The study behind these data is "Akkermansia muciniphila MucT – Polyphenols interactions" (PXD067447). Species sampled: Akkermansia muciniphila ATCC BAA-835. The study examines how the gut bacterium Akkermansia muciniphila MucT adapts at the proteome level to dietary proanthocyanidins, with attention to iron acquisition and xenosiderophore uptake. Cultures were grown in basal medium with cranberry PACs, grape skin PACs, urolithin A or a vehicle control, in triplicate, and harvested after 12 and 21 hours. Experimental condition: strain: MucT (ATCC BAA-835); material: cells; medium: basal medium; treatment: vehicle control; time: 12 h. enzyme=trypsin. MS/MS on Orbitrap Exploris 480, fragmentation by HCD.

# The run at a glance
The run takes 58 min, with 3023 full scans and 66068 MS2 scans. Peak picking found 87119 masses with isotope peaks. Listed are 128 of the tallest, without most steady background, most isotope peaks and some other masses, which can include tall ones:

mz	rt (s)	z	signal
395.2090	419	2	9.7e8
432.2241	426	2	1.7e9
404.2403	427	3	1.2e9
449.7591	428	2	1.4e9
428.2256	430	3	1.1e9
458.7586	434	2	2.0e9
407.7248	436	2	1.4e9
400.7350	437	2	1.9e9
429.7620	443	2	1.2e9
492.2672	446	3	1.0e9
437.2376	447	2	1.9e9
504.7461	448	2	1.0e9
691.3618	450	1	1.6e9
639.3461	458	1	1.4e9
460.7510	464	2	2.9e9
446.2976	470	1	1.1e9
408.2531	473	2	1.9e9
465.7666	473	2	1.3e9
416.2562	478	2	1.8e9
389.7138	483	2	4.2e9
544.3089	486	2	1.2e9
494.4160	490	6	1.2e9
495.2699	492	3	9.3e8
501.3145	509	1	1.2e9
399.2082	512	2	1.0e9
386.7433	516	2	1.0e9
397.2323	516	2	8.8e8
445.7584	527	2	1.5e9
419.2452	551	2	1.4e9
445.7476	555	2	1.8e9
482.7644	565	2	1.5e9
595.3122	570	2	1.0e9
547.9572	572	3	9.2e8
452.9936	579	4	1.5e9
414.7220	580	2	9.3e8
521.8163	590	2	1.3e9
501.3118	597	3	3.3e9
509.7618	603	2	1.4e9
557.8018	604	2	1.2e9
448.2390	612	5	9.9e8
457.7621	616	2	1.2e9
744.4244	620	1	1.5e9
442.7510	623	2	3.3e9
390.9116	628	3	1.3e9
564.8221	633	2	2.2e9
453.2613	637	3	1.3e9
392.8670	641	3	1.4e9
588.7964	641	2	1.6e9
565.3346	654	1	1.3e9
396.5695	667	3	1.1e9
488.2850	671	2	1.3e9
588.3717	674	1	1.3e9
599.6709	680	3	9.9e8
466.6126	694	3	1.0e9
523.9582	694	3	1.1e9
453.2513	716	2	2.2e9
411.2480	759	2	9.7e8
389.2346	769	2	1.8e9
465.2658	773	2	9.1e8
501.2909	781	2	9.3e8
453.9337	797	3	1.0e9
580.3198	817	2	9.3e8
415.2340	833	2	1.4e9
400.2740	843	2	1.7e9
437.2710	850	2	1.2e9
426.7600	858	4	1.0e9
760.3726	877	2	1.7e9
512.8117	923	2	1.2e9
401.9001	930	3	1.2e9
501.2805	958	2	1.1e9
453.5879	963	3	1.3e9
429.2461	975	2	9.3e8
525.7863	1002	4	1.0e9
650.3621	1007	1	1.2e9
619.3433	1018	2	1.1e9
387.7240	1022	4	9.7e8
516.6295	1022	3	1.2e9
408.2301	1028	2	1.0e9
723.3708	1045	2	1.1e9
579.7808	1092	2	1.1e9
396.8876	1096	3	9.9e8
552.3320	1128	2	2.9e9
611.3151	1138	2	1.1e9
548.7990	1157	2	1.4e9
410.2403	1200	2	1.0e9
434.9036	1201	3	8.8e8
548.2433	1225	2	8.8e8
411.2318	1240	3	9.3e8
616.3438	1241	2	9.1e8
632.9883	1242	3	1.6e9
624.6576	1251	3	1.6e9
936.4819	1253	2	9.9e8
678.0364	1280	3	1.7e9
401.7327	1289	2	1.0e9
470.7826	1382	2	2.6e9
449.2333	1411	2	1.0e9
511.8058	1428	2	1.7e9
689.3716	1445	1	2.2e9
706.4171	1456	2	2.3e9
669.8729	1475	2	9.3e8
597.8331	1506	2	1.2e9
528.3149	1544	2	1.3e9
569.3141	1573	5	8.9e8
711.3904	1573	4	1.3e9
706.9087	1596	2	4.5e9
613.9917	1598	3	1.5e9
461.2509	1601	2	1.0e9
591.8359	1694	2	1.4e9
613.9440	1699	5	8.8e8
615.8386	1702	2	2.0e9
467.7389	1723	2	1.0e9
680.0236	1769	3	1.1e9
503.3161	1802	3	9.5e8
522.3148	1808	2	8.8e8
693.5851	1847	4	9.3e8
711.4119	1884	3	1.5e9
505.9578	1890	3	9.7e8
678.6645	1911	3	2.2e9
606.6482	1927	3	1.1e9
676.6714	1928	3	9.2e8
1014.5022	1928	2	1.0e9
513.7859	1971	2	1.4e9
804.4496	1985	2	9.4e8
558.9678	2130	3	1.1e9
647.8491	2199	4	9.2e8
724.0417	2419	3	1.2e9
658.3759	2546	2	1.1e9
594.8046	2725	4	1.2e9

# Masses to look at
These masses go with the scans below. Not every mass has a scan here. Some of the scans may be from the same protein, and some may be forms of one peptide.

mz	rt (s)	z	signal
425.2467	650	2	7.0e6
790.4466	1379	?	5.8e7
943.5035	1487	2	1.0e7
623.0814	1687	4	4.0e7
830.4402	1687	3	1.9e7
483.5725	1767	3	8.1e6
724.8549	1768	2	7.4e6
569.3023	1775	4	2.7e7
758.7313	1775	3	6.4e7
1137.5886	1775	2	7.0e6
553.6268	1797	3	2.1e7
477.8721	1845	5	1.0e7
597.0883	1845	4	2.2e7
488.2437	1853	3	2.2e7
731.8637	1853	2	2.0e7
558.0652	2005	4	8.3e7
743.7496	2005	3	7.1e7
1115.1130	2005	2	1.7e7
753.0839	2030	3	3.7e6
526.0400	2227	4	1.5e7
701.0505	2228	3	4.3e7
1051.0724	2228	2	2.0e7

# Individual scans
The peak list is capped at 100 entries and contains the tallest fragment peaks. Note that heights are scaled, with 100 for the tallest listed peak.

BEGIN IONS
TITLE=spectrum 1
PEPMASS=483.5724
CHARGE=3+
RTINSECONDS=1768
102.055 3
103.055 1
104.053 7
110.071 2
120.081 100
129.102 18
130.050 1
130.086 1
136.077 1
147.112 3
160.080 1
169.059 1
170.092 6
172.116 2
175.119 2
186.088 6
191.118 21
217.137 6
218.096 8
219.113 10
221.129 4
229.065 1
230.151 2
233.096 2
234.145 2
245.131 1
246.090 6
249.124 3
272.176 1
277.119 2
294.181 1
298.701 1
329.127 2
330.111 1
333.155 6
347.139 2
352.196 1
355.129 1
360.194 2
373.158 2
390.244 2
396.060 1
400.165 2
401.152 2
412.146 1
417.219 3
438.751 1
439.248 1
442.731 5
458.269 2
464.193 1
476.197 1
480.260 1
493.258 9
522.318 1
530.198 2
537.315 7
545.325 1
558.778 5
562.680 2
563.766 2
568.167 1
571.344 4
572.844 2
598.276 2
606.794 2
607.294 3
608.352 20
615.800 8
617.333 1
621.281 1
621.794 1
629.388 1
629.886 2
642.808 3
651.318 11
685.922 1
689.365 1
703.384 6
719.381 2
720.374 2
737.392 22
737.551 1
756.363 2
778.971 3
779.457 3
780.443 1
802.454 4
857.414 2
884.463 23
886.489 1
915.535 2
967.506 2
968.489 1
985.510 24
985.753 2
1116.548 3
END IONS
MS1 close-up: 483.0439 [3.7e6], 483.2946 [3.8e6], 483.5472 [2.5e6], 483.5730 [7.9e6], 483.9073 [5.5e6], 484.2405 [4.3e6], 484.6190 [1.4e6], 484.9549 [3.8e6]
Candidate peptides:
  FANMTFEAFRSK	firm
Protein: Uncharacterized protein (Amuc_1704, B2UMG6)
Fragment annotation: 102.06 -> immonium E; 104.05 -> immonium M; 120.08 -> immonium F; 129.10 -> y(1)-18; 130.09 -> y(1)-17; 147.11 -> y(1); 186.09 -> AN internal; 191.12 -> a(2); 218.10 -> NM-28 internal; 219.11 -> b(2); 221.13 -> TF-28 internal; 233.10 -> MT internal; 234.15 -> y(2); 246.09 -> NM internal; 249.12 -> TF internal; 277.12 -> FE internal; 329.13 -> NMT-18 internal; 333.16 -> b(3); 347.14 -> NMT internal; 360.19 -> y(6)-18^2; 390.24 -> y(3); 442.73 -> y(7)^2; 464.19 -> b(4); 493.26 -> y(8)^2; 537.32 -> y(4); 558.78 -> y(9)^2; 606.79 -> y(10)-18^2; 607.29 -> y(10)-18^2 13C; 608.35 -> y(5); 615.80 -> y(10)^2; 651.32 -> y(11)^2; 719.38 -> y(6)-18; 720.37 -> y(6)-17; 737.39 -> y(6); 884.46 -> y(7); 967.51 -> y(8)-18; 968.49 -> y(8)-17; 985.51 -> y(8); 1116.55 -> y(9)
Further peaks fit a co-eluting peptide: MIKWILTKIVGTKNQR [z=4] - 175.12 -> y(1); 245.13 -> b(2); 417.22 -> y(3); 703.38 -> y(6); 802.45 -> y(7); 915.54 -> y(8)

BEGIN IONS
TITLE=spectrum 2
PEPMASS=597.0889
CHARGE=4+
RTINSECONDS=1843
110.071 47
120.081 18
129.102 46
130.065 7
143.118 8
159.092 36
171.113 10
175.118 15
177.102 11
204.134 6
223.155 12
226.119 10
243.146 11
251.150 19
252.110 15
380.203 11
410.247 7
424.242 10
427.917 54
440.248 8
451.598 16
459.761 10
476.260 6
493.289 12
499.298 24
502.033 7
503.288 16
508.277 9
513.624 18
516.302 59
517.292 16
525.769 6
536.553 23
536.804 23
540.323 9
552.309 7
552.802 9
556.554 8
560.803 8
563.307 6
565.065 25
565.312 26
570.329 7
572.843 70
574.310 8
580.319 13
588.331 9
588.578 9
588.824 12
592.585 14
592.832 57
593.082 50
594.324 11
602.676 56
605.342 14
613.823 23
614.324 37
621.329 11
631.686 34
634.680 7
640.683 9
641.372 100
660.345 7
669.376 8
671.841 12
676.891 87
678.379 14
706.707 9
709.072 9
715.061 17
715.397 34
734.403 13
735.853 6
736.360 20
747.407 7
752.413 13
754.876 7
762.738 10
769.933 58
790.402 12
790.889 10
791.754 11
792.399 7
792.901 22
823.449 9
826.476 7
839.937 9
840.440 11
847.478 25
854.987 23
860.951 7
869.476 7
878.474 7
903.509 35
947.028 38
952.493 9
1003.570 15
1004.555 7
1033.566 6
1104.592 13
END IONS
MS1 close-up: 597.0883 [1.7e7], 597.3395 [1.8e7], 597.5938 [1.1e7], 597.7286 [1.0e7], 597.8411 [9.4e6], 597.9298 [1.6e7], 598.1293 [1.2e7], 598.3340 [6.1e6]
Candidate peptides:
  KNHLSPGLWAHLIQLSGTTRR	firm
Protein: Uncharacterized protein (Amuc_1704, B2UMG6)
Fragment annotation: 110.07 -> immonium H; 143.12 -> GL-28 internal; 159.09 -> immonium W; 171.11 -> GL internal; 175.12 -> y(1); 223.16 -> HL-28 internal; 226.12 -> b(2)-17; 243.15 -> b(2); 251.15 -> HL internal; 252.11 -> NH internal; 380.20 -> b(3); 424.24 -> b(8)^2; 427.92 -> y(11)^3; 451.60 -> y(12)^3; 459.76 -> y(8)^2; 476.26 -> b(4)-17; 493.29 -> b(4); 508.28 -> b(9)-18^2; 513.62 -> y(13)^3; 516.30 -> y(9)^2; 536.55 -> y(19)^4; 536.80 -> y(19)^4 13C; 552.80 -> b(10)^2; 565.07 -> y(20)^4; 565.31 -> y(20)^4 13C; 570.33 -> b(15)^3; 572.84 -> y(10)^2; 580.32 -> b(5); 592.59 -> precursor-18^4; 592.83 -> precursor-17^4; 593.08 -> precursor-17^4 13C; 602.68 -> y(16)^3; 621.33 -> b(11)^2; 631.69 -> y(17)^3; 641.37 -> y(11)^2; 660.35 -> b(6)-17; 669.38 -> y(18)^3; 676.89 -> y(12)^2; 715.06 -> y(19)^3; 715.40 -> y(19)^3 13C; 734.40 -> b(7); 769.93 -> y(13)^2; 826.48 -> y(14)^2; 847.48 -> b(8); 854.99 -> b(15)^2; 903.51 -> y(16)^2; 947.03 -> y(17)^2; 1003.57 -> y(18)^2; 1033.57 -> b(9); 1104.59 -> b(10)

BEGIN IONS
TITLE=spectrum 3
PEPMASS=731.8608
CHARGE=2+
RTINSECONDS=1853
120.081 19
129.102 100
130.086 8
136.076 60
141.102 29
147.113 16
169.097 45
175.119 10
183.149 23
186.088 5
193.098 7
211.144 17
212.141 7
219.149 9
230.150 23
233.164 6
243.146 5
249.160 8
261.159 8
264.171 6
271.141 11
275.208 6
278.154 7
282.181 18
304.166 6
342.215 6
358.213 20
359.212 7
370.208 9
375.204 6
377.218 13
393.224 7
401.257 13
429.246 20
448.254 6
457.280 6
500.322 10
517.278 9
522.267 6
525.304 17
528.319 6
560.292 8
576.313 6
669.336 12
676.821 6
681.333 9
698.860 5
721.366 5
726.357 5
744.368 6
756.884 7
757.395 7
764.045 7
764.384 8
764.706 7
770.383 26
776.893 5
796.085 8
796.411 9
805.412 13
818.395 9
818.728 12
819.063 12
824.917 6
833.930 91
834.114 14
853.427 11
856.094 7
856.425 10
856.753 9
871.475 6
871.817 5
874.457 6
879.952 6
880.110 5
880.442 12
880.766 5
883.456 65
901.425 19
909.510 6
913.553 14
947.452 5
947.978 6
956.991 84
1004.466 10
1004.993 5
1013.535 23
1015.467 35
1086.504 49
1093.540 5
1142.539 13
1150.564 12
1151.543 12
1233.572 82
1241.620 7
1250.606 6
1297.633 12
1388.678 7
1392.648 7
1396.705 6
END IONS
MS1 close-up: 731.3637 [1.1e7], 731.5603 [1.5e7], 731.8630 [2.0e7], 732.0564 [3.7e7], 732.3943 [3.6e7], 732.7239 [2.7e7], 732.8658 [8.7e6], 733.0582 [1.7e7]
Candidate peptides:
  TKFANMTFEAFR	firm
Protein: Uncharacterized protein (Amuc_1704, B2UMG6)
Fragment annotation: 120.08 -> immonium F; 175.12 -> y(1); 212.14 -> b(2)-18; 230.15 -> b(2); 359.21 -> b(3)-18; 377.22 -> b(3); 393.22 -> y(3); 448.25 -> b(4); 522.27 -> y(4); 669.34 -> y(5); 681.33 -> y(11)^2; 770.38 -> y(6); 901.43 -> y(7); 1015.47 -> y(8); 1086.50 -> y(9); 1233.57 -> y(10)
Further peaks fit a co-eluting peptide: APIFVGGGVVFGPRPCDYSKK [z=3] - 147.11 -> y(1); 169.10 -> b(2); 275.21 -> y(2); 282.18 -> b(3); 525.30 -> y(4); 528.32 -> b(5); 1093.54 -> y(9); 1150.56 -> y(10); 1297.63 -> y(11); 1396.71 -> y(12)

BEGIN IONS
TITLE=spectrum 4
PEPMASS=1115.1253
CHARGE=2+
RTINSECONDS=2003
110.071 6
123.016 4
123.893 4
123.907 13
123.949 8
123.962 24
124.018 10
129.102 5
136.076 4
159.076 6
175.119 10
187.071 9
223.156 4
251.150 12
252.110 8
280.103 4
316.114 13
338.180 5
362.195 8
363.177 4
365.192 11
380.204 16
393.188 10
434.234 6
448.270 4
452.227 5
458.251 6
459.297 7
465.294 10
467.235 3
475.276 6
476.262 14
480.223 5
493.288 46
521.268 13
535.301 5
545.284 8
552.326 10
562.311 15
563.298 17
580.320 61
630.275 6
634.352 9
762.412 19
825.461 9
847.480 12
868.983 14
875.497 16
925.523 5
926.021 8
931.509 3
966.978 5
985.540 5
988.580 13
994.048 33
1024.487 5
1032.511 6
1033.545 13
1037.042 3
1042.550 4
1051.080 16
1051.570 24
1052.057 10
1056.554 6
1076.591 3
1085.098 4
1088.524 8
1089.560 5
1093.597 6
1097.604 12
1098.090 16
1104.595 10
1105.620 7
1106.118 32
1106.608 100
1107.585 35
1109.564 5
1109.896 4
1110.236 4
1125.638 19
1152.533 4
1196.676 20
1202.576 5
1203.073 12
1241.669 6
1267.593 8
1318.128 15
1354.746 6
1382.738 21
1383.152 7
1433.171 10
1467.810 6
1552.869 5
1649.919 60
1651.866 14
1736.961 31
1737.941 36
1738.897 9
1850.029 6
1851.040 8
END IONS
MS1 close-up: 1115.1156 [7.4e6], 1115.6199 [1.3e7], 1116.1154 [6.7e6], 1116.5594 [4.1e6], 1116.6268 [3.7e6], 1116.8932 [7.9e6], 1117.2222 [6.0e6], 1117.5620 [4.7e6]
Relative to scan 2, the neutral mass is about 156.09 Da lighter. Recurring here: that scan's b(3), b(4), b(5), b(8), b(10) and y(1). Shifted by that mass, divided by the ion's charge: that scan's y(16)^2 to 825.46 (y(15)^2 here), y(17)^2 to 868.98 (y(16)^2 here), y(18)^2 to 925.52 (y(17)^2 here).
Candidate peptides:
  KNHLSPGLWAHLIQLSGTTR	good
Protein: Uncharacterized protein (Amuc_1704, B2UMG6)
Fragment annotation: 110.07 -> immonium H; 159.08 -> GT internal; 175.12 -> y(1); 223.16 -> HL-28 internal; 251.15 -> HL internal; 252.11 -> NH internal; 338.18 -> HLS internal; 362.20 -> b(3)-18; 363.18 -> b(3)-17; 365.19 -> NHL internal; 380.20 -> b(3); 434.23 -> y(4); 452.23 -> NHLS internal; 465.29 -> a(4); 475.28 -> b(4)-18; 476.26 -> b(4)-17; 493.29 -> b(4); 521.27 -> y(5); 552.33 -> a(5); 562.31 -> b(5)-18; 563.30 -> b(5)-17; 580.32 -> b(5); 634.35 -> y(6); 762.41 -> y(7); 825.46 -> y(15)^2; 847.48 -> b(8); 868.98 -> y(16)^2; 875.50 -> y(8); 925.52 -> y(17)^2; 926.02 -> y(17)^2 13C; 985.54 -> y(18)-17^2; 988.58 -> y(9); 994.05 -> y(18)^2; 1042.55 -> y(19)-17^2; 1051.08 -> y(19)^2; 1104.60 -> b(10); 1106.12 -> precursor-18^2; 1106.61 -> precursor-17^2; 1125.64 -> y(10); 1196.68 -> y(11); 1354.75 -> b(12); 1467.81 -> b(13); 1552.87 -> y(14); 1649.92 -> y(15); 1736.96 -> y(16); 1850.03 -> y(17); 1851.04 -> y(17) 13C

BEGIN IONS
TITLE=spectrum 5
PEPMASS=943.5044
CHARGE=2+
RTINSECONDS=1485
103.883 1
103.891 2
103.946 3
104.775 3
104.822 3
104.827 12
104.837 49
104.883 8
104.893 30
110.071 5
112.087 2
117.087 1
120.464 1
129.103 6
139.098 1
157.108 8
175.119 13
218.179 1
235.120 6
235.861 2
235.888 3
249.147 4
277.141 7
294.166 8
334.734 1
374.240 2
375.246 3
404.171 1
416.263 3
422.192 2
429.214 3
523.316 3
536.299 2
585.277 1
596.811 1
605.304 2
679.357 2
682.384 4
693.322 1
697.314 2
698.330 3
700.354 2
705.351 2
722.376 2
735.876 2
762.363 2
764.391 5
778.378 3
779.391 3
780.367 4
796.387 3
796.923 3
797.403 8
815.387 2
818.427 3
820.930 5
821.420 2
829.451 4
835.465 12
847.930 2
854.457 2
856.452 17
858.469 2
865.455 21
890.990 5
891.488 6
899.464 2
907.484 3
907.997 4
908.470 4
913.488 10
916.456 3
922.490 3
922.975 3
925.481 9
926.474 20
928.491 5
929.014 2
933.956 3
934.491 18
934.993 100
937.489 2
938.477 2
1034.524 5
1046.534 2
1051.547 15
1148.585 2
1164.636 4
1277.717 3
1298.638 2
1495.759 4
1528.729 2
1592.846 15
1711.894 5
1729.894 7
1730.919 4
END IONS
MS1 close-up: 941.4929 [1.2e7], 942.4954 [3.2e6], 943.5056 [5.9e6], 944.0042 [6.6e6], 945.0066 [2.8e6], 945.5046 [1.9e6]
Candidate peptides:
  RHPSMLIPNLC(pam)HGLAR	fair
Protein: Uncharacterized protein (Amuc_1704, B2UMG6), if the peptide is right
Fragment annotation: 110.07 -> immonium H; 112.09 -> immonium R-17; 157.11 -> y(1)-18; 175.12 -> y(1); 235.12 -> HP internal; 277.14 -> b(2)-17; 294.17 -> b(2); 416.26 -> y(4); 429.21 -> PSML internal; 536.30 -> y(5)-17; 705.35 -> b(6)-17; 722.38 -> b(6); 735.88 -> b(12)^2; 764.39 -> b(13)^2; 796.92 -> y(14)^2; 818.43 -> b(7)-17; 820.93 -> b(14)^2; 835.47 -> b(7); 847.93 -> b(15)-17^2; 856.45 -> b(15)^2; 865.46 -> y(15)^2; 934.49 -> precursor-18^2; 934.99 -> precursor-17^2; 1034.52 -> y(9)-17; 1051.55 -> y(9); 1164.64 -> y(10); 1277.72 -> y(11); 1592.85 -> y(14); 1711.89 -> b(15); 1729.89 -> y(15)

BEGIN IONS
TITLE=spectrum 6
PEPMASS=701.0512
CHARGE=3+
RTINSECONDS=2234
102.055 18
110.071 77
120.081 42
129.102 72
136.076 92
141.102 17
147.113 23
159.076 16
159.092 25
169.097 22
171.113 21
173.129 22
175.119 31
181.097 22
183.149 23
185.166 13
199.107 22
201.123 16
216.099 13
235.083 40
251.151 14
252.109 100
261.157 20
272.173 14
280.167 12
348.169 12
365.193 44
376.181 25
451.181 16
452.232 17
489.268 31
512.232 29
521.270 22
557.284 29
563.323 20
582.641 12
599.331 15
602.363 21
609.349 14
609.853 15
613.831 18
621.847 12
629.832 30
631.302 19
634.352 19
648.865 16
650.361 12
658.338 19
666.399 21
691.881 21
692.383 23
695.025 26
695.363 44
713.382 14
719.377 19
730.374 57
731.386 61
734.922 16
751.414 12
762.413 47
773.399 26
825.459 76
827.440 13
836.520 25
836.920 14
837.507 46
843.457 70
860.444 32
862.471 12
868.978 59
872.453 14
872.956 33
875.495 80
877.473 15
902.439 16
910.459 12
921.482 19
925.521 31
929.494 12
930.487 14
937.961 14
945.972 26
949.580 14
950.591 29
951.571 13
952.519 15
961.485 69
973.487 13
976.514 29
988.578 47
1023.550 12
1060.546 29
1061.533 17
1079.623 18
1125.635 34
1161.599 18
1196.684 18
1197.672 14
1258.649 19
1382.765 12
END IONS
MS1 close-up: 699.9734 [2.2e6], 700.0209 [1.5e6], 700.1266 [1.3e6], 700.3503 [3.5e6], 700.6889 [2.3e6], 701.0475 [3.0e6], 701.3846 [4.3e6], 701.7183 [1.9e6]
Compared with scan 4, the neutral mass is about 128.10 Da lighter. The peaks in common include that scan's y(7), y(8), y(9), y(10), y(11), y(15)^2, y(16)^2 and y(17)^2. Moved by the same mass: scan 4's b(4) to 365.19 (b(3) here), b(8) to 719.38 (b(7) here).
Candidate peptides:
  NHLSPGLWAHLIQLSGTTR	firm
Protein: Uncharacterized protein (Amuc_1704, B2UMG6)
Fragment annotation: 110.07 -> immonium H; 159.09 -> immonium W; 175.12 -> y(1); 235.08 -> b(2)-17; 252.11 -> b(2); 348.17 -> b(3)-17; 365.19 -> b(3); 452.23 -> b(4); 521.27 -> y(5); 557.28 -> b(10)^2; 563.32 -> y(10)^2; 613.83 -> b(11)^2; 634.35 -> y(6); 691.88 -> y(12)^2; 692.38 -> y(12)^2 13C; 719.38 -> b(7); 762.41 -> y(7); 825.46 -> y(15)^2; 868.98 -> y(16)^2; 875.50 -> y(8); 925.52 -> y(17)^2; 988.58 -> y(9); 1125.64 -> y(10); 1196.68 -> y(11); 1382.77 -> y(12)
Further peaks fit a co-eluting peptide: NTTDKAVIPTVTEEILDGGK [z=3] - 147.11 -> y(1); 216.10 -> b(2); 261.16 -> y(3); 376.18 -> y(4); 489.27 -> y(5); 631.30 -> b(6); 730.37 -> b(7); 843.46 -> b(8); 961.49 -> y(9); 1161.60 -> y(11); 1258.65 -> y(12)

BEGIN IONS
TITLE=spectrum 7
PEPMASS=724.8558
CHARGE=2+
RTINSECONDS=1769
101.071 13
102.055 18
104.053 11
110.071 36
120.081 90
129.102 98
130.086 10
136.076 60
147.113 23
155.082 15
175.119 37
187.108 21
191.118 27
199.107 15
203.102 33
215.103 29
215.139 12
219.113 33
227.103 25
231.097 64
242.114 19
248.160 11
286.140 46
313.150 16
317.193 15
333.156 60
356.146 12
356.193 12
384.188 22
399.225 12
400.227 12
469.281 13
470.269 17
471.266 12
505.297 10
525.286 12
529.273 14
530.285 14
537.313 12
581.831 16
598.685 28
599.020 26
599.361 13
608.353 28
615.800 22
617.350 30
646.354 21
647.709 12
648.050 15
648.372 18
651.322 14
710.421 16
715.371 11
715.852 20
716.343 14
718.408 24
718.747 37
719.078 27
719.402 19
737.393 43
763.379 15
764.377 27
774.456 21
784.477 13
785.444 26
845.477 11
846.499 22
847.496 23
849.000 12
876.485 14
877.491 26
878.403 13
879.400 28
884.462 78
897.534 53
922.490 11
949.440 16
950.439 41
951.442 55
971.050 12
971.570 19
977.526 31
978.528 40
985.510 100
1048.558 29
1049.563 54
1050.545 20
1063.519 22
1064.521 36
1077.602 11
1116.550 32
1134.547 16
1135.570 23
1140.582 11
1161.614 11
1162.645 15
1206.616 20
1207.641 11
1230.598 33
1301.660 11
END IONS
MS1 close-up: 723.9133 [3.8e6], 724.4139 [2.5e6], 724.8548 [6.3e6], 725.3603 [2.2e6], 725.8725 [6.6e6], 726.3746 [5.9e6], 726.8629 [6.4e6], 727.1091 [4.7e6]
The same neutral mass as scan 1, at another charge and at about the same time. The peaks in common include scan 1's y(4), y(5), y(6), y(7), y(8), y(9), y(10)^2 and y(11)^2.
Candidate peptides:
  FANMTFEAFRSK	firm
Protein: Uncharacterized protein (Amuc_1704, B2UMG6)
Fragment annotation: 102.06 -> immonium E; 104.05 -> immonium M; 120.08 -> immonium F; 129.10 -> y(1)-18; 130.09 -> y(1)-17; 147.11 -> y(1); 191.12 -> a(2); 219.11 -> b(2); 333.16 -> b(3); 537.31 -> y(4); 608.35 -> y(5); 615.80 -> y(10)^2; 651.32 -> y(11)^2; 715.85 -> precursor-18^2; 716.34 -> precursor-17^2; 737.39 -> y(6); 884.46 -> y(7); 985.51 -> y(8); 1116.55 -> y(9); 1230.60 -> y(10)

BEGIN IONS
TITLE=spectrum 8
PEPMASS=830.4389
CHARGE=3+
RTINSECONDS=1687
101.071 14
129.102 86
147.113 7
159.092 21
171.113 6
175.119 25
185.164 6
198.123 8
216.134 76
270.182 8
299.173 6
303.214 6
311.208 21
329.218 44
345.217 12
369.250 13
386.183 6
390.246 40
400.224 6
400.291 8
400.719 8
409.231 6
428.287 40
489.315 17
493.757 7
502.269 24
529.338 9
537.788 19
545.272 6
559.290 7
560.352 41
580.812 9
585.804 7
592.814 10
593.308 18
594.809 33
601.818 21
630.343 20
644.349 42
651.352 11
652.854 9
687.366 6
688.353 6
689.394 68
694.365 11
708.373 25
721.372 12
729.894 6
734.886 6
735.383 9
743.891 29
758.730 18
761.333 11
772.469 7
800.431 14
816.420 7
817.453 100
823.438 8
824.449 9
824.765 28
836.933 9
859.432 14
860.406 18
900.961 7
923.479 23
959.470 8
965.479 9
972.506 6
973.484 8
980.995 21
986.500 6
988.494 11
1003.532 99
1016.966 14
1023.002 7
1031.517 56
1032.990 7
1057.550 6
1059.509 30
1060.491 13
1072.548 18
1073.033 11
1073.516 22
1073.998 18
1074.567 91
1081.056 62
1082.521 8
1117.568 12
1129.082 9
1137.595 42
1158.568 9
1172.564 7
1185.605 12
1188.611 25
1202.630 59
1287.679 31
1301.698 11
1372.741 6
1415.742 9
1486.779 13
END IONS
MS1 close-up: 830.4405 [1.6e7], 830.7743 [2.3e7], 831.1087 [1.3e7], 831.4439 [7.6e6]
Candidate peptides:
  SKIVTDKSEEAVQAWQEAVSKR	firm
Protein: Uncharacterized protein (Amuc_1704, B2UMG6)
Fragment annotation: 101.07 -> immonium Q; 159.09 -> immonium W; 171.11 -> AV internal; 175.12 -> y(1); 198.12 -> b(2)-18; 216.13 -> b(2); 299.17 -> AVQ internal; 303.21 -> y(2); 311.21 -> b(3)-18; 329.22 -> b(3); 386.18 -> QAW internal; 390.25 -> y(3); 400.22 -> y(7)-18^2; 400.29 -> a(4); 400.72 -> y(7)-17^2; 409.23 -> y(7)^2; 428.29 -> b(4); 489.32 -> y(4); 493.76 -> y(8)-17^2; 502.27 -> y(8)^2; 529.34 -> b(5); 537.79 -> y(9)^2; 559.29 -> b(10)^2; 560.35 -> y(5); 585.80 -> b(11)-18^2; 592.81 -> y(10)-18^2; 593.31 -> y(10)-17^2; 594.81 -> b(11)^2; 601.82 -> y(10)^2; 651.35 -> y(11)^2; 689.39 -> y(6); 708.37 -> b(13)^2; 734.89 -> b(14)-18^2; 735.38 -> b(14)-17^2; 743.89 -> b(14)^2; 758.73 -> y(20)^3; 800.43 -> y(7)-17; 817.45 -> y(7); 824.77 -> precursor-17^3; 836.93 -> b(15)^2; 859.43 -> y(15)^2; 900.96 -> b(16)^2; 923.48 -> y(16)^2; 965.48 -> b(17)^2; 981.00 -> y(17)^2; 986.50 -> y(8)-17; 1003.53 -> y(8); 1023.00 -> y(18)-17^2; 1031.52 -> y(18)^2; 1057.55 -> y(9)-17; 1074.57 -> y(9); 1081.06 -> y(19)^2; 1117.57 -> b(10); 1129.08 -> y(20)-17^2; 1137.60 -> y(20)^2; 1185.61 -> y(10)-17; 1188.61 -> b(11); 1202.63 -> y(10); 1287.68 -> b(12); 1301.70 -> y(11); 1372.74 -> y(12); 1415.74 -> b(13); 1486.78 -> b(14)

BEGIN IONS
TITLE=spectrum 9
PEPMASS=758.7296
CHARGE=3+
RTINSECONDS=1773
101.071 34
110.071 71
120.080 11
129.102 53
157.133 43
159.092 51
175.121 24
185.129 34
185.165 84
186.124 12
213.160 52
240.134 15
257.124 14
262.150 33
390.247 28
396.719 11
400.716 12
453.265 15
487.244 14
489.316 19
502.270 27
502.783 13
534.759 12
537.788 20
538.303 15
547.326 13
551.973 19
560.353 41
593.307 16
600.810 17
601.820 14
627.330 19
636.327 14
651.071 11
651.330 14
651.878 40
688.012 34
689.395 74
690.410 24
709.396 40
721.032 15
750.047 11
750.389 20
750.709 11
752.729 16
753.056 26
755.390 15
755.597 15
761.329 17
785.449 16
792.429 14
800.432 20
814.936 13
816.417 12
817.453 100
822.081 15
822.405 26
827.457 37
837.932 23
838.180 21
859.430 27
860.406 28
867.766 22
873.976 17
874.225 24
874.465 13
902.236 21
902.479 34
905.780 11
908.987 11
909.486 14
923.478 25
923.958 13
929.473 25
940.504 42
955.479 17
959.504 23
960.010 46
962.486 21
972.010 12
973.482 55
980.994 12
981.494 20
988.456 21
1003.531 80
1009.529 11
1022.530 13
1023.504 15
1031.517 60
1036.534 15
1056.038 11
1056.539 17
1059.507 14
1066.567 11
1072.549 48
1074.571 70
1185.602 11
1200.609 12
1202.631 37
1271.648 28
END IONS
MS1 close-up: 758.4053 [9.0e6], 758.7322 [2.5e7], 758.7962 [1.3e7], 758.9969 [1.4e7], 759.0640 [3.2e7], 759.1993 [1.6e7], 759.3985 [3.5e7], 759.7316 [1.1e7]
Relative to scan 8, this peptide measures about 215.13 Da lighter. Recurring here: that scan's y(9), y(9)^2, y(10), y(10)^2, y(15)^2, y(16)^2, y(17)^2 and y(18)^2. Shifted by that mass, divided by the ion's charge: scan 8's b(4) to 213.16 (b(2) here), b(11) to 973.48 (b(9) here), b(11)^2 to 487.24 (b(9)^2 here), b(12) to 1072.55 (b(10) here), b(13) to 1200.61 (b(11) here).
Candidate peptides:
  IVTDKSEEAVQAWQEAVSKR	firm
Protein: Uncharacterized protein (Amuc_1704, B2UMG6)
Fragment annotation: 101.07 -> immonium Q; 159.09 -> immonium W; 175.12 -> y(1); 185.17 -> a(2); 213.16 -> b(2); 390.25 -> y(3); 400.72 -> y(7)-17^2; 487.24 -> b(9)^2; 489.32 -> y(4); 502.27 -> y(8)^2; 537.79 -> y(9)^2; 560.35 -> y(5); 593.31 -> y(10)-17^2; 600.81 -> b(11)^2; 601.82 -> y(10)^2; 627.33 -> b(6)-17; 636.33 -> b(12)^2; 688.01 -> y(18)^3; 689.40 -> y(6); 721.03 -> y(19)^3; 752.73 -> precursor-18^3; 753.06 -> precursor-17^3; 755.39 -> b(7)-18; 800.43 -> y(7)-17; 817.45 -> y(7); 859.43 -> y(15)^2; 923.48 -> y(16)^2; 955.48 -> b(9)-18; 973.48 -> b(9); 980.99 -> y(17)^2; 981.49 -> y(17)^2 13C; 1003.53 -> y(8); 1031.52 -> y(18)^2; 1072.55 -> b(10); 1074.57 -> y(9); 1185.60 -> y(10)-17; 1200.61 -> b(11); 1202.63 -> y(10); 1271.65 -> b(12)

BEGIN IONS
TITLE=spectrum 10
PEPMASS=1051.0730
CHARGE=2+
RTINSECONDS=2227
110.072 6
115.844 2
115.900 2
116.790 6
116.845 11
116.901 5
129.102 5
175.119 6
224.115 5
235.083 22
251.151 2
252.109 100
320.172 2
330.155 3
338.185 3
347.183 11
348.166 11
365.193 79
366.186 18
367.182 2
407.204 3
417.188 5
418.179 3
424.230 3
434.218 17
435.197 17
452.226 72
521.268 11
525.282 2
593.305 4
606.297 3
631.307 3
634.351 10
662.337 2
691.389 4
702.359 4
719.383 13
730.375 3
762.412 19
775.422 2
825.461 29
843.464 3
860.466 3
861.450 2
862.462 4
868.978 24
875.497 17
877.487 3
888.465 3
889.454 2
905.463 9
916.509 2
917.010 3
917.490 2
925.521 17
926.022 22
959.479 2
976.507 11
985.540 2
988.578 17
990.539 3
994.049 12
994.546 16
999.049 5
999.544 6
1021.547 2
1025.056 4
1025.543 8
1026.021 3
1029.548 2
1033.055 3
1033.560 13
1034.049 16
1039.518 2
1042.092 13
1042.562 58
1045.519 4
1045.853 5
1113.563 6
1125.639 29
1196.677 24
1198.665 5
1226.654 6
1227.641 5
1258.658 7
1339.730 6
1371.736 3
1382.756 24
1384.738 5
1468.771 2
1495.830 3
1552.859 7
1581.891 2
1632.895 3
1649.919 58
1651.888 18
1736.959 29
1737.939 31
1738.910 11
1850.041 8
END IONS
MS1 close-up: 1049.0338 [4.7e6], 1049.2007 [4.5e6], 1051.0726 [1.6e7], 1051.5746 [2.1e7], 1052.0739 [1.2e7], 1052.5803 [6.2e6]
Same neutral mass as scan 6, in a different charge state and at about the same time. The peaks in common include scan 6's y(8), y(9), y(10), y(11), y(12), y(15)^2, y(16)^2 and y(17)^2.
Candidate peptides:
  NHLSPGLWAHLIQLSGTTR	firm
Protein: Uncharacterized protein (Amuc_1704, B2UMG6)
Fragment annotation: 110.07 -> immonium H; 175.12 -> y(1); 224.12 -> a(2); 235.08 -> b(2)-17; 251.15 -> HL internal; 252.11 -> b(2); 320.17 -> HLS-18 internal; 338.19 -> HLS internal; 347.18 -> b(3)-18; 348.17 -> b(3)-17; 365.19 -> b(3); 424.23 -> a(4); 434.22 -> b(4)-18; 435.20 -> b(4)-17; 452.23 -> b(4); 521.27 -> y(5); 525.28 -> PGLWA internal; 606.30 -> b(6); 634.35 -> y(6); 662.34 -> PGLWAH internal; 691.39 -> a(7); 702.36 -> b(7)-17; 719.38 -> b(7); 762.41 -> y(7); 825.46 -> y(15)^2; 860.47 -> y(16)-17^2; 868.98 -> y(16)^2; 875.50 -> y(8); 905.46 -> b(8); 916.51 -> y(17)-18^2; 917.01 -> y(17)-17^2; 925.52 -> y(17)^2; 926.02 -> y(17)^2 13C; 959.48 -> b(9)-17; 976.51 -> b(9); 985.54 -> y(18)-17^2; 988.58 -> y(9); 994.05 -> y(18)^2; 994.55 -> y(18)^2 13C; 1042.56 -> precursor-17^2; 1113.56 -> b(10); 1125.64 -> y(10); 1196.68 -> y(11); 1226.65 -> b(11); 1339.73 -> b(12); 1382.76 -> y(12); 1495.83 -> y(13); 1552.86 -> y(14); 1632.90 -> y(15)-17; 1649.92 -> y(15); 1736.96 -> y(16); 1850.04 -> y(17)

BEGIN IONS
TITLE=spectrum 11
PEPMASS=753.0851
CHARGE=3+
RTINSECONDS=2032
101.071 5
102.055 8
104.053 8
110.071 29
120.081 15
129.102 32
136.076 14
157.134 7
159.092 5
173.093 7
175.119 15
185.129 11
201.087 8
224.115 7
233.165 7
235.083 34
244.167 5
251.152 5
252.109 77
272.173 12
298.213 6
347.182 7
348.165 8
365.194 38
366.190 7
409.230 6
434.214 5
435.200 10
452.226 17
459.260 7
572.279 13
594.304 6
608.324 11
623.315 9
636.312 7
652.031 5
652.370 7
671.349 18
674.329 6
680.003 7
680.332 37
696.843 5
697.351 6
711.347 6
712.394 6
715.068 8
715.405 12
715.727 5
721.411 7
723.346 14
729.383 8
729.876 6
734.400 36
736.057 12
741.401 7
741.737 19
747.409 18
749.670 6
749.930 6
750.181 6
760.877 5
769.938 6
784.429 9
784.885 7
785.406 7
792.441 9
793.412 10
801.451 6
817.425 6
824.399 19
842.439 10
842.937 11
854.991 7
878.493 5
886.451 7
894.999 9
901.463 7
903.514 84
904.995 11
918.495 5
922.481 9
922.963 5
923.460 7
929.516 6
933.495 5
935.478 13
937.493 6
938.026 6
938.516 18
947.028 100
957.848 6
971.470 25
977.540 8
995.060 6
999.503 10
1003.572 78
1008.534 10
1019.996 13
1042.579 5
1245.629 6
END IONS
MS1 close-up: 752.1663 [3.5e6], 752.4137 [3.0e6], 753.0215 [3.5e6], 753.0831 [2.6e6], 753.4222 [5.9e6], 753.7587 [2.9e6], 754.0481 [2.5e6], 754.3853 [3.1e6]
Relative to scan 2, this peptide measures about 128.09 Da lighter. Shared peaks include scan 2's y(1), y(13)^2, y(16)^2, y(17)^2, y(18)^2 and y(19)^3. Moved by the same mass: scan 2's b(3) to 252.11 (b(2) here), b(4) to 365.19 (b(3) here), b(5) to 452.23 (b(4) here).
Candidate peptides:
  NHLSPGLWAHLIQLSGTTRR	good
Protein: Uncharacterized protein (Amuc_1704, B2UMG6)
Fragment annotation: 101.07 -> immonium Q; 110.07 -> immonium H; 159.09 -> immonium W; 175.12 -> y(1); 224.12 -> a(2); 235.08 -> b(2)-17; 251.15 -> HL internal; 252.11 -> b(2); 347.18 -> b(3)-18; 348.17 -> b(3)-17; 365.19 -> b(3); 434.21 -> b(4)-18; 435.20 -> b(4)-17; 452.23 -> b(4); 715.07 -> y(19)^3; 715.41 -> y(19)^3 13C; 734.40 -> b(13)^2; 747.41 -> precursor-17^3; 769.94 -> y(13)^2; 854.99 -> y(15)^2; 895.00 -> y(16)-17^2; 903.51 -> y(16)^2; 938.03 -> y(17)-18^2; 938.52 -> y(17)-17^2; 947.03 -> y(17)^2; 995.06 -> y(18)-17^2; 1003.57 -> y(18)^2

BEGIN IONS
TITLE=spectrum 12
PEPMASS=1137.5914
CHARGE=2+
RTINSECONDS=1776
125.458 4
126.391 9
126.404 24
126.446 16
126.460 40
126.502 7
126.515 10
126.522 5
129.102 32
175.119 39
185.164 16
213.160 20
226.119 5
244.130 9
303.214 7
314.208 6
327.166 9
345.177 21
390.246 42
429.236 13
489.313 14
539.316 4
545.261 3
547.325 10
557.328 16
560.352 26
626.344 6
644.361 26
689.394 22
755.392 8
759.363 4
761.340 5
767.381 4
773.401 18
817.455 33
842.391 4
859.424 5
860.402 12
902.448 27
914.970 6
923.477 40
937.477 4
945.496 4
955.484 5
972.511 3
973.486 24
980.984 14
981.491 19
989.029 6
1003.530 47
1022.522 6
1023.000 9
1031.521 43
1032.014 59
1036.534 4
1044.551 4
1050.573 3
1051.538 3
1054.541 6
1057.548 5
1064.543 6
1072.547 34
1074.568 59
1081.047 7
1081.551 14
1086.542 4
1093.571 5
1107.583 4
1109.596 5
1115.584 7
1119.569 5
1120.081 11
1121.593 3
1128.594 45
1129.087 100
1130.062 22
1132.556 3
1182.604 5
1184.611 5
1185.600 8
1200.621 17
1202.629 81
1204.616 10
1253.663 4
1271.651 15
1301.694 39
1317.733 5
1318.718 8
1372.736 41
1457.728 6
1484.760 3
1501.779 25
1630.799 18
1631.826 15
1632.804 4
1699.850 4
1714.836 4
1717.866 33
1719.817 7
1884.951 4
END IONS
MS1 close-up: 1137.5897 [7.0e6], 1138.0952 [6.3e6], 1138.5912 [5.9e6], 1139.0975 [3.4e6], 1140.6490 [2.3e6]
Same neutral mass as scan 9, at another charge and at about the same time. Recurring here: scan 9's y(7), y(8), y(9), y(10), y(15)^2, y(16)^2, y(17)^2 and y(18)^2.
Candidate peptides:
  IVTDKSEEAVQAWQEAVSKR	firm
Protein: Uncharacterized protein (Amuc_1704, B2UMG6)
Fragment annotation: 175.12 -> y(1); 185.16 -> a(2); 213.16 -> b(2); 244.13 -> DK internal; 303.21 -> y(2); 314.21 -> b(3); 327.17 -> TDK-18 internal; 345.18 -> TDK internal; 390.25 -> y(3); 429.24 -> b(4); 489.31 -> y(4); 539.32 -> b(5)-18; 557.33 -> b(5); 560.35 -> y(5); 626.34 -> b(6)-18; 644.36 -> b(6); 689.39 -> y(6); 755.39 -> b(7)-18; 773.40 -> b(7); 817.46 -> y(7); 859.42 -> y(15)^2; 902.45 -> b(8); 914.97 -> y(16)-17^2; 923.48 -> y(16)^2; 955.48 -> b(9)-18; 973.49 -> b(9); 980.98 -> y(17)^2; 981.49 -> y(17)^2 13C; 1003.53 -> y(8); 1022.52 -> y(18)-18^2; 1023.00 -> y(18)-17^2; 1031.52 -> y(18)^2; 1044.55 -> a(10); 1054.54 -> b(10)-18; 1057.55 -> y(9)-17; 1072.55 -> b(10); 1074.57 -> y(9); 1081.05 -> y(19)^2; 1081.55 -> y(19)^2 13C; 1128.59 -> precursor-18^2; 1129.09 -> precursor-17^2; 1182.60 -> b(11)-18; 1184.61 -> y(10)-18; 1185.60 -> y(10)-17; 1200.62 -> b(11); 1202.63 -> y(10); 1271.65 -> b(12); 1301.69 -> y(11); 1372.74 -> y(12); 1457.73 -> b(13); 1484.76 -> y(13)-17; 1501.78 -> y(13); 1630.80 -> y(14); 1699.85 -> y(15)-18; 1714.84 -> b(15); 1717.87 -> y(15); 1884.95 -> b(17)

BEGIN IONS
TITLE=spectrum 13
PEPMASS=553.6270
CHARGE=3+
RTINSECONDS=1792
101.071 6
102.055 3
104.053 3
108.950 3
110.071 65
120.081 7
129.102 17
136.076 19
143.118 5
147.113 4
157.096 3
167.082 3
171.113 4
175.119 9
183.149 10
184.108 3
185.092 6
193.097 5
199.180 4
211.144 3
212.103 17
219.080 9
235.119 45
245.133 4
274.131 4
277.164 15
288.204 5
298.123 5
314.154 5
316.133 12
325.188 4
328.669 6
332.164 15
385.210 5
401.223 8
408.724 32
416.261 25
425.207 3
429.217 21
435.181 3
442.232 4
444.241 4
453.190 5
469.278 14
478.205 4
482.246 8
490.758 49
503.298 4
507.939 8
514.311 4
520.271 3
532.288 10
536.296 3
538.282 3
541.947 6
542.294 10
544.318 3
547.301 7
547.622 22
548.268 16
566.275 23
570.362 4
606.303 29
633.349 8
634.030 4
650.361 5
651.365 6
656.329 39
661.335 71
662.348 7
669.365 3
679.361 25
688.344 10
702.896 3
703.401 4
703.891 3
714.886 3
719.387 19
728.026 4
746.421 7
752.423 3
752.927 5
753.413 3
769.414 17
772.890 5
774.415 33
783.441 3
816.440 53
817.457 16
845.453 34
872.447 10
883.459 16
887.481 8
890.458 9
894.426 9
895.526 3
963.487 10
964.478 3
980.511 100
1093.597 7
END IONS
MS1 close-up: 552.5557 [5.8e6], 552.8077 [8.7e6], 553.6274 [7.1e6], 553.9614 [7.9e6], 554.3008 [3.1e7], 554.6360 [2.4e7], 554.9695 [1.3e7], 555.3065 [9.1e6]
Candidate peptides:
  HPSMLIPNLCHGLAR	firm
Protein: Uncharacterized protein (Amuc_1704, B2UMG6)
Fragment annotation: 104.05 -> immonium M; 110.07 -> immonium H; 143.12 -> GL-28 internal; 157.10 -> PS-28 internal; 167.08 -> PS-18 internal; 171.11 -> GL internal; 175.12 -> y(1); 183.15 -> IP-28 internal; 184.11 -> PN-28 internal; 185.09 -> PS internal; 211.14 -> IP internal; 212.10 -> PN internal; 219.08 -> SM internal; 235.12 -> b(2); 245.13 -> ML internal; 277.16 -> y(5)^2; 298.12 -> PSM-18 internal; 314.15 -> SML-18 internal; 316.13 -> PSM internal; 325.19 -> IPN internal; 328.67 -> y(6)^2; 332.16 -> SML internal; 385.21 -> y(7)^2; 416.26 -> y(4); 429.22 -> PSML internal; 435.18 -> b(4)-18; 442.23 -> y(8)^2; 453.19 -> b(4); 482.25 -> y(9)-17^2; 490.76 -> y(9)^2; 507.94 -> y(14)^3; 536.30 -> y(5)-17; 538.28 -> a(5); 547.30 -> y(10)^2; 547.62 -> precursor-18^3; 548.27 -> b(5)-18; 566.28 -> b(5); 651.37 -> a(6); 656.33 -> y(6); 669.37 -> y(12)^2; 679.36 -> b(6); 769.41 -> y(7); 872.45 -> b(8)-18; 883.46 -> y(8); 890.46 -> b(8); 963.49 -> y(9)-17; 980.51 -> y(9); 1093.60 -> y(10)
Further peaks fit a co-eluting peptide: RLFDEIAPLCAERK [z=3] - 147.11 -> y(1); 532.29 -> b(4); 606.30 -> y(5); 661.34 -> b(5); 719.39 -> y(6); 774.42 -> b(6); 816.44 -> y(7); 845.45 -> b(7); 887.48 -> y(8)

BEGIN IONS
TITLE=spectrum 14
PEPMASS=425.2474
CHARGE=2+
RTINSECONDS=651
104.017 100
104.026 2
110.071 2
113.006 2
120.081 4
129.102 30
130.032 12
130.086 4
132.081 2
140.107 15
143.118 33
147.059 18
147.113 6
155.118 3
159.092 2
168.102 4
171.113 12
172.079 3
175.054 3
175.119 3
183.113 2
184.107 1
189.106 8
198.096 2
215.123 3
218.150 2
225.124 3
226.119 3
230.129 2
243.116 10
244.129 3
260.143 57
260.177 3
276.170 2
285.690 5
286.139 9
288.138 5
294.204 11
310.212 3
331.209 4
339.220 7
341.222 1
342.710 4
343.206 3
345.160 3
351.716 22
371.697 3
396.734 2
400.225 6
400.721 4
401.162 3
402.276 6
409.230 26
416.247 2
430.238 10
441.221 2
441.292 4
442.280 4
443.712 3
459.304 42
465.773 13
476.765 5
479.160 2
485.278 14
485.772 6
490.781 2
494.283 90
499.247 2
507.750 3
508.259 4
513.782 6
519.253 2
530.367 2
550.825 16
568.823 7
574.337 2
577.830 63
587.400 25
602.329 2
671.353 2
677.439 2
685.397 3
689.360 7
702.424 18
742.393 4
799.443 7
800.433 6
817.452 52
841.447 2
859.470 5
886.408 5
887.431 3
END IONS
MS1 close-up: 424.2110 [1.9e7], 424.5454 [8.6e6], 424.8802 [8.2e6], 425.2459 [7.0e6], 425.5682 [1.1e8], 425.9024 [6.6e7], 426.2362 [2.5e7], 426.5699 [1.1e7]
Candidate peptides:
  GDFKAIAK	good
Protein: Uncharacterized protein (Amuc_1704, B2UMG6)
Fragment annotation: 120.08 -> immonium F; 129.10 -> y(1)-18; 130.09 -> y(1)-17; 147.11 -> y(1); 218.15 -> y(2); 339.22 -> y(6)^2; 396.73 -> y(7)^2; 402.28 -> y(4); 416.25 -> precursor-18^2; 519.25 -> b(5); 530.37 -> y(5); 677.44 -> y(6)

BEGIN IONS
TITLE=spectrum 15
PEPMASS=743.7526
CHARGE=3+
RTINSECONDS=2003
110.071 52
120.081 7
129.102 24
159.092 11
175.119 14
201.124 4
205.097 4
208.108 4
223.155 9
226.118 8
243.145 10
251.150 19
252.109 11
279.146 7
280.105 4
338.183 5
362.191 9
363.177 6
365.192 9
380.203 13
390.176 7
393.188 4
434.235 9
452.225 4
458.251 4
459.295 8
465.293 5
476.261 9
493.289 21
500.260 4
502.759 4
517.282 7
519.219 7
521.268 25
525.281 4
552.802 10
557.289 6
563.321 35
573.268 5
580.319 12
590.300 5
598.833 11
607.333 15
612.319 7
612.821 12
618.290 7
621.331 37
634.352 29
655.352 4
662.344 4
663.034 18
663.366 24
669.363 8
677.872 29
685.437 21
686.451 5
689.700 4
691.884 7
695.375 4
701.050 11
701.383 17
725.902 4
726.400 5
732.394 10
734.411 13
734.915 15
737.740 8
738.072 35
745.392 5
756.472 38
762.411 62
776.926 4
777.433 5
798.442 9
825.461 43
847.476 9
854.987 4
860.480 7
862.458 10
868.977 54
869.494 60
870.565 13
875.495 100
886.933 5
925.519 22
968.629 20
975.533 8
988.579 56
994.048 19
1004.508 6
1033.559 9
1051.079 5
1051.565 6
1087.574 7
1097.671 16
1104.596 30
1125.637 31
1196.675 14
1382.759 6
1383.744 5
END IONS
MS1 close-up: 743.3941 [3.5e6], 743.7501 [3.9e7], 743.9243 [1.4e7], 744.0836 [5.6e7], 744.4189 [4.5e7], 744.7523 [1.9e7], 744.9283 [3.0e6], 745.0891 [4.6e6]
The same neutral mass as scan 4, in a different charge state and at about the same time. The peaks in common include scan 4's y(9), y(10), y(11), y(15)^2, y(16)^2, y(17)^2, y(18)^2 and y(19)^2.
Candidate peptides:
  KNHLSPGLWAHLIQLSGTTR	good
Protein: Uncharacterized protein (Amuc_1704, B2UMG6)
Fragment annotation: 110.07 -> immonium H; 159.09 -> immonium W; 175.12 -> y(1); 201.12 -> LS internal; 223.16 -> HL-28 internal; 226.12 -> b(2)-17; 243.15 -> b(2); 251.15 -> HL internal; 252.11 -> NH internal; 338.18 -> HLS internal; 362.19 -> b(3)-18; 363.18 -> b(3)-17; 365.19 -> NHL internal; 380.20 -> b(3); 434.24 -> y(4); 452.23 -> NHLS internal; 465.29 -> a(4); 476.26 -> b(4)-17; 493.29 -> b(4); 517.28 -> b(9)^2; 521.27 -> y(5); 525.28 -> PGLWA internal; 552.80 -> b(10)^2; 563.32 -> y(10)^2; 580.32 -> b(5); 612.82 -> b(11)-17^2; 621.33 -> b(11)^2; 634.35 -> y(6); 662.34 -> PGLWAH internal; 663.03 -> y(18)^3; 663.37 -> y(18)^3 13C; 669.36 -> b(12)-17^2; 677.87 -> b(12)^2; 691.88 -> y(12)^2; 701.05 -> y(19)^3; 701.38 -> y(19)^3 13C; 725.90 -> b(13)-17^2; 726.40 -> b(13)-17^2 13C; 734.41 -> b(13)^2; 734.92 -> b(13)^2 13C; 737.74 -> precursor-18^3; 738.07 -> precursor-17^3; 762.41 -> y(7); 776.93 -> y(14)^2; 777.43 -> y(14)^2 13C; 798.44 -> b(14)^2; 825.46 -> y(15)^2; 847.48 -> b(8); 854.99 -> b(15)^2; 868.98 -> y(16)^2; 875.50 -> y(8); 925.52 -> y(17)^2; 988.58 -> y(9); 994.05 -> y(18)^2; 1033.56 -> b(9); 1051.08 -> y(19)^2; 1087.57 -> b(10)-17; 1104.60 -> b(10); 1125.64 -> y(10); 1196.68 -> y(11); 1382.76 -> y(12)
Further peaks fit a co-eluting peptide: FGGQEVIAGNIIIR [z=2] - 205.10 -> b(2); 390.18 -> b(4); 519.22 -> b(5); 618.29 -> b(6); 685.44 -> y(6); 756.47 -> y(7); 968.63 -> y(9); 1097.67 -> y(10)

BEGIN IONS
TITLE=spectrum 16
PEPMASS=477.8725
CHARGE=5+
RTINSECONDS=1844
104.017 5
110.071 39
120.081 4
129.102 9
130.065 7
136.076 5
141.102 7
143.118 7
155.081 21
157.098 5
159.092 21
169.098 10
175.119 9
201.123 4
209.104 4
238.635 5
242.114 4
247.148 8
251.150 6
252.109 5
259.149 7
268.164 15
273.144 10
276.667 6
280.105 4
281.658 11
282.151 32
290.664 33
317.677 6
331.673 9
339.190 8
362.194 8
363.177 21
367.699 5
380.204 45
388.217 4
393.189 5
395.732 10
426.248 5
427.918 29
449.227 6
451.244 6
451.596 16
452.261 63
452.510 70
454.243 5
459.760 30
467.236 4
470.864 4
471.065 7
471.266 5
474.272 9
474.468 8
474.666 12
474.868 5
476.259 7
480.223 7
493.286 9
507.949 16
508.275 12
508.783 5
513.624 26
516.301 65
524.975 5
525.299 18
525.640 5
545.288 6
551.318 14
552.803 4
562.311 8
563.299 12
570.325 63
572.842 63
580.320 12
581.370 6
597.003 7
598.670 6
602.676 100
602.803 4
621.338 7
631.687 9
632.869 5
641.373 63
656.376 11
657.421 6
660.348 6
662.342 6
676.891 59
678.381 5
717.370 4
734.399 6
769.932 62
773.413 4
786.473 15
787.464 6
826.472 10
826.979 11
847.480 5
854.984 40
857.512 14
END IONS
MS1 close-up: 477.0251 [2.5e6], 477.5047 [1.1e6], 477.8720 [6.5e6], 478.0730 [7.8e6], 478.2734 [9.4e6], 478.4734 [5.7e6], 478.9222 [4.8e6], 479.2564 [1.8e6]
Same neutral mass as scan 2, at another charge and at about the same time. Recurring here: that scan's y(11)^3, y(12)^2, y(12)^3, y(13)^2, y(13)^3, y(14)^2, y(16)^3 and y(17)^3.
Candidate peptides:
  KNHLSPGLWAHLIQLSGTTRR	firm
Protein: Uncharacterized protein (Amuc_1704, B2UMG6)
Fragment annotation: 110.07 -> immonium H; 155.08 -> PG internal; 159.09 -> immonium W; 175.12 -> y(1); 201.12 -> LS internal; 209.10 -> AH internal; 238.64 -> b(4)-17^2; 242.11 -> SPG internal; 247.15 -> b(4)^2; 251.15 -> HL internal; 252.11 -> NH internal; 268.16 -> PGL internal; 281.66 -> b(5)-18^2; 282.15 -> b(5)-17^2; 290.66 -> b(5)^2; 339.19 -> b(6)^2; 362.19 -> b(3)-18; 363.18 -> b(3)-17; 367.70 -> b(7)^2; 380.20 -> b(3); 395.73 -> y(7)^2; 427.92 -> y(11)^3; 451.24 -> y(8)-17^2; 451.60 -> y(12)^3; 454.24 -> PGLW internal; 459.76 -> y(8)^2; 474.27 -> precursor-18^5; 474.47 -> precursor-17^5; 474.67 -> precursor-17^5 13C; 474.87 -> precursor-17^5 13C2; 476.26 -> b(4)-17; 493.29 -> b(4); 508.28 -> b(9)-18^2; 513.62 -> y(13)^3; 516.30 -> y(9)^2; 551.32 -> y(14)^3; 552.80 -> b(10)^2; 562.31 -> b(5)-18; 563.30 -> b(5)-17; 570.33 -> b(15)^3; 572.84 -> y(10)^2; 580.32 -> b(5); 602.68 -> y(16)^3; 631.69 -> y(17)^3; 641.37 -> y(11)^2; 660.35 -> b(6)-17; 662.34 -> PGLWAH internal; 676.89 -> y(12)^2; 717.37 -> b(7)-17; 734.40 -> b(7); 769.93 -> y(13)^2; 826.47 -> y(14)^2; 826.98 -> y(14)^2 13C; 847.48 -> b(8); 854.98 -> b(15)^2

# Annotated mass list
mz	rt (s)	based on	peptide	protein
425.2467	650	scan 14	GDFKAIAK	Uncharacterized protein (B2UMG6)
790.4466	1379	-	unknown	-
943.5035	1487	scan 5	RHPSMLIPNLC(pam)HGLAR (uncertain)	Uncharacterized protein (B2UMG6), if the peptide is right
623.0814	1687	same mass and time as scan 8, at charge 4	SKIVTDKSEEAVQAWQEAVSKR	Uncharacterized protein (B2UMG6)
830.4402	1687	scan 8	SKIVTDKSEEAVQAWQEAVSKR	Uncharacterized protein (B2UMG6)
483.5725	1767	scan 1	FANMTFEAFRSK	Uncharacterized protein (B2UMG6)
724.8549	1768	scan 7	FANMTFEAFRSK	Uncharacterized protein (B2UMG6)
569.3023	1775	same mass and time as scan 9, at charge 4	IVTDKSEEAVQAWQEAVSKR	Uncharacterized protein (B2UMG6)
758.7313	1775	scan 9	IVTDKSEEAVQAWQEAVSKR	Uncharacterized protein (B2UMG6)
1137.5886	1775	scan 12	IVTDKSEEAVQAWQEAVSKR	Uncharacterized protein (B2UMG6)
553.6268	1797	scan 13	HPSMLIPNLCHGLAR	Uncharacterized protein (B2UMG6)
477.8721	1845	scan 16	KNHLSPGLWAHLIQLSGTTRR	Uncharacterized protein (B2UMG6)
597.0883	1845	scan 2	KNHLSPGLWAHLIQLSGTTRR	Uncharacterized protein (B2UMG6)
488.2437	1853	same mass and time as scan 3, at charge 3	TKFANMTFEAFR	Uncharacterized protein (B2UMG6)
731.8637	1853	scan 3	TKFANMTFEAFR	Uncharacterized protein (B2UMG6)
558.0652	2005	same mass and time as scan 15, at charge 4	KNHLSPGLWAHLIQLSGTTR	Uncharacterized protein (B2UMG6)
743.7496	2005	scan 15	KNHLSPGLWAHLIQLSGTTR	Uncharacterized protein (B2UMG6)
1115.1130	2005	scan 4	KNHLSPGLWAHLIQLSGTTR	Uncharacterized protein (B2UMG6)
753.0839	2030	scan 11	NHLSPGLWAHLIQLSGTTRR	Uncharacterized protein (B2UMG6)
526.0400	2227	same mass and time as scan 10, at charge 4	NHLSPGLWAHLIQLSGTTR	Uncharacterized protein (B2UMG6)
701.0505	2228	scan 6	NHLSPGLWAHLIQLSGTTR	Uncharacterized protein (B2UMG6)
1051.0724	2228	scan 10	NHLSPGLWAHLIQLSGTTR	Uncharacterized protein (B2UMG6)

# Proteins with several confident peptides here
- Scans 1, 2, 3, 4, 6, 7, 8, 9, 10, 11, 12, 13, 14, 15 and 16: 10 peptides of Uncharacterized protein (Amuc_1704, B2UMG6). These scans cover residues 209-216, 242-275 and 323-358 of its 547 residues. Scan 5 may belong here too.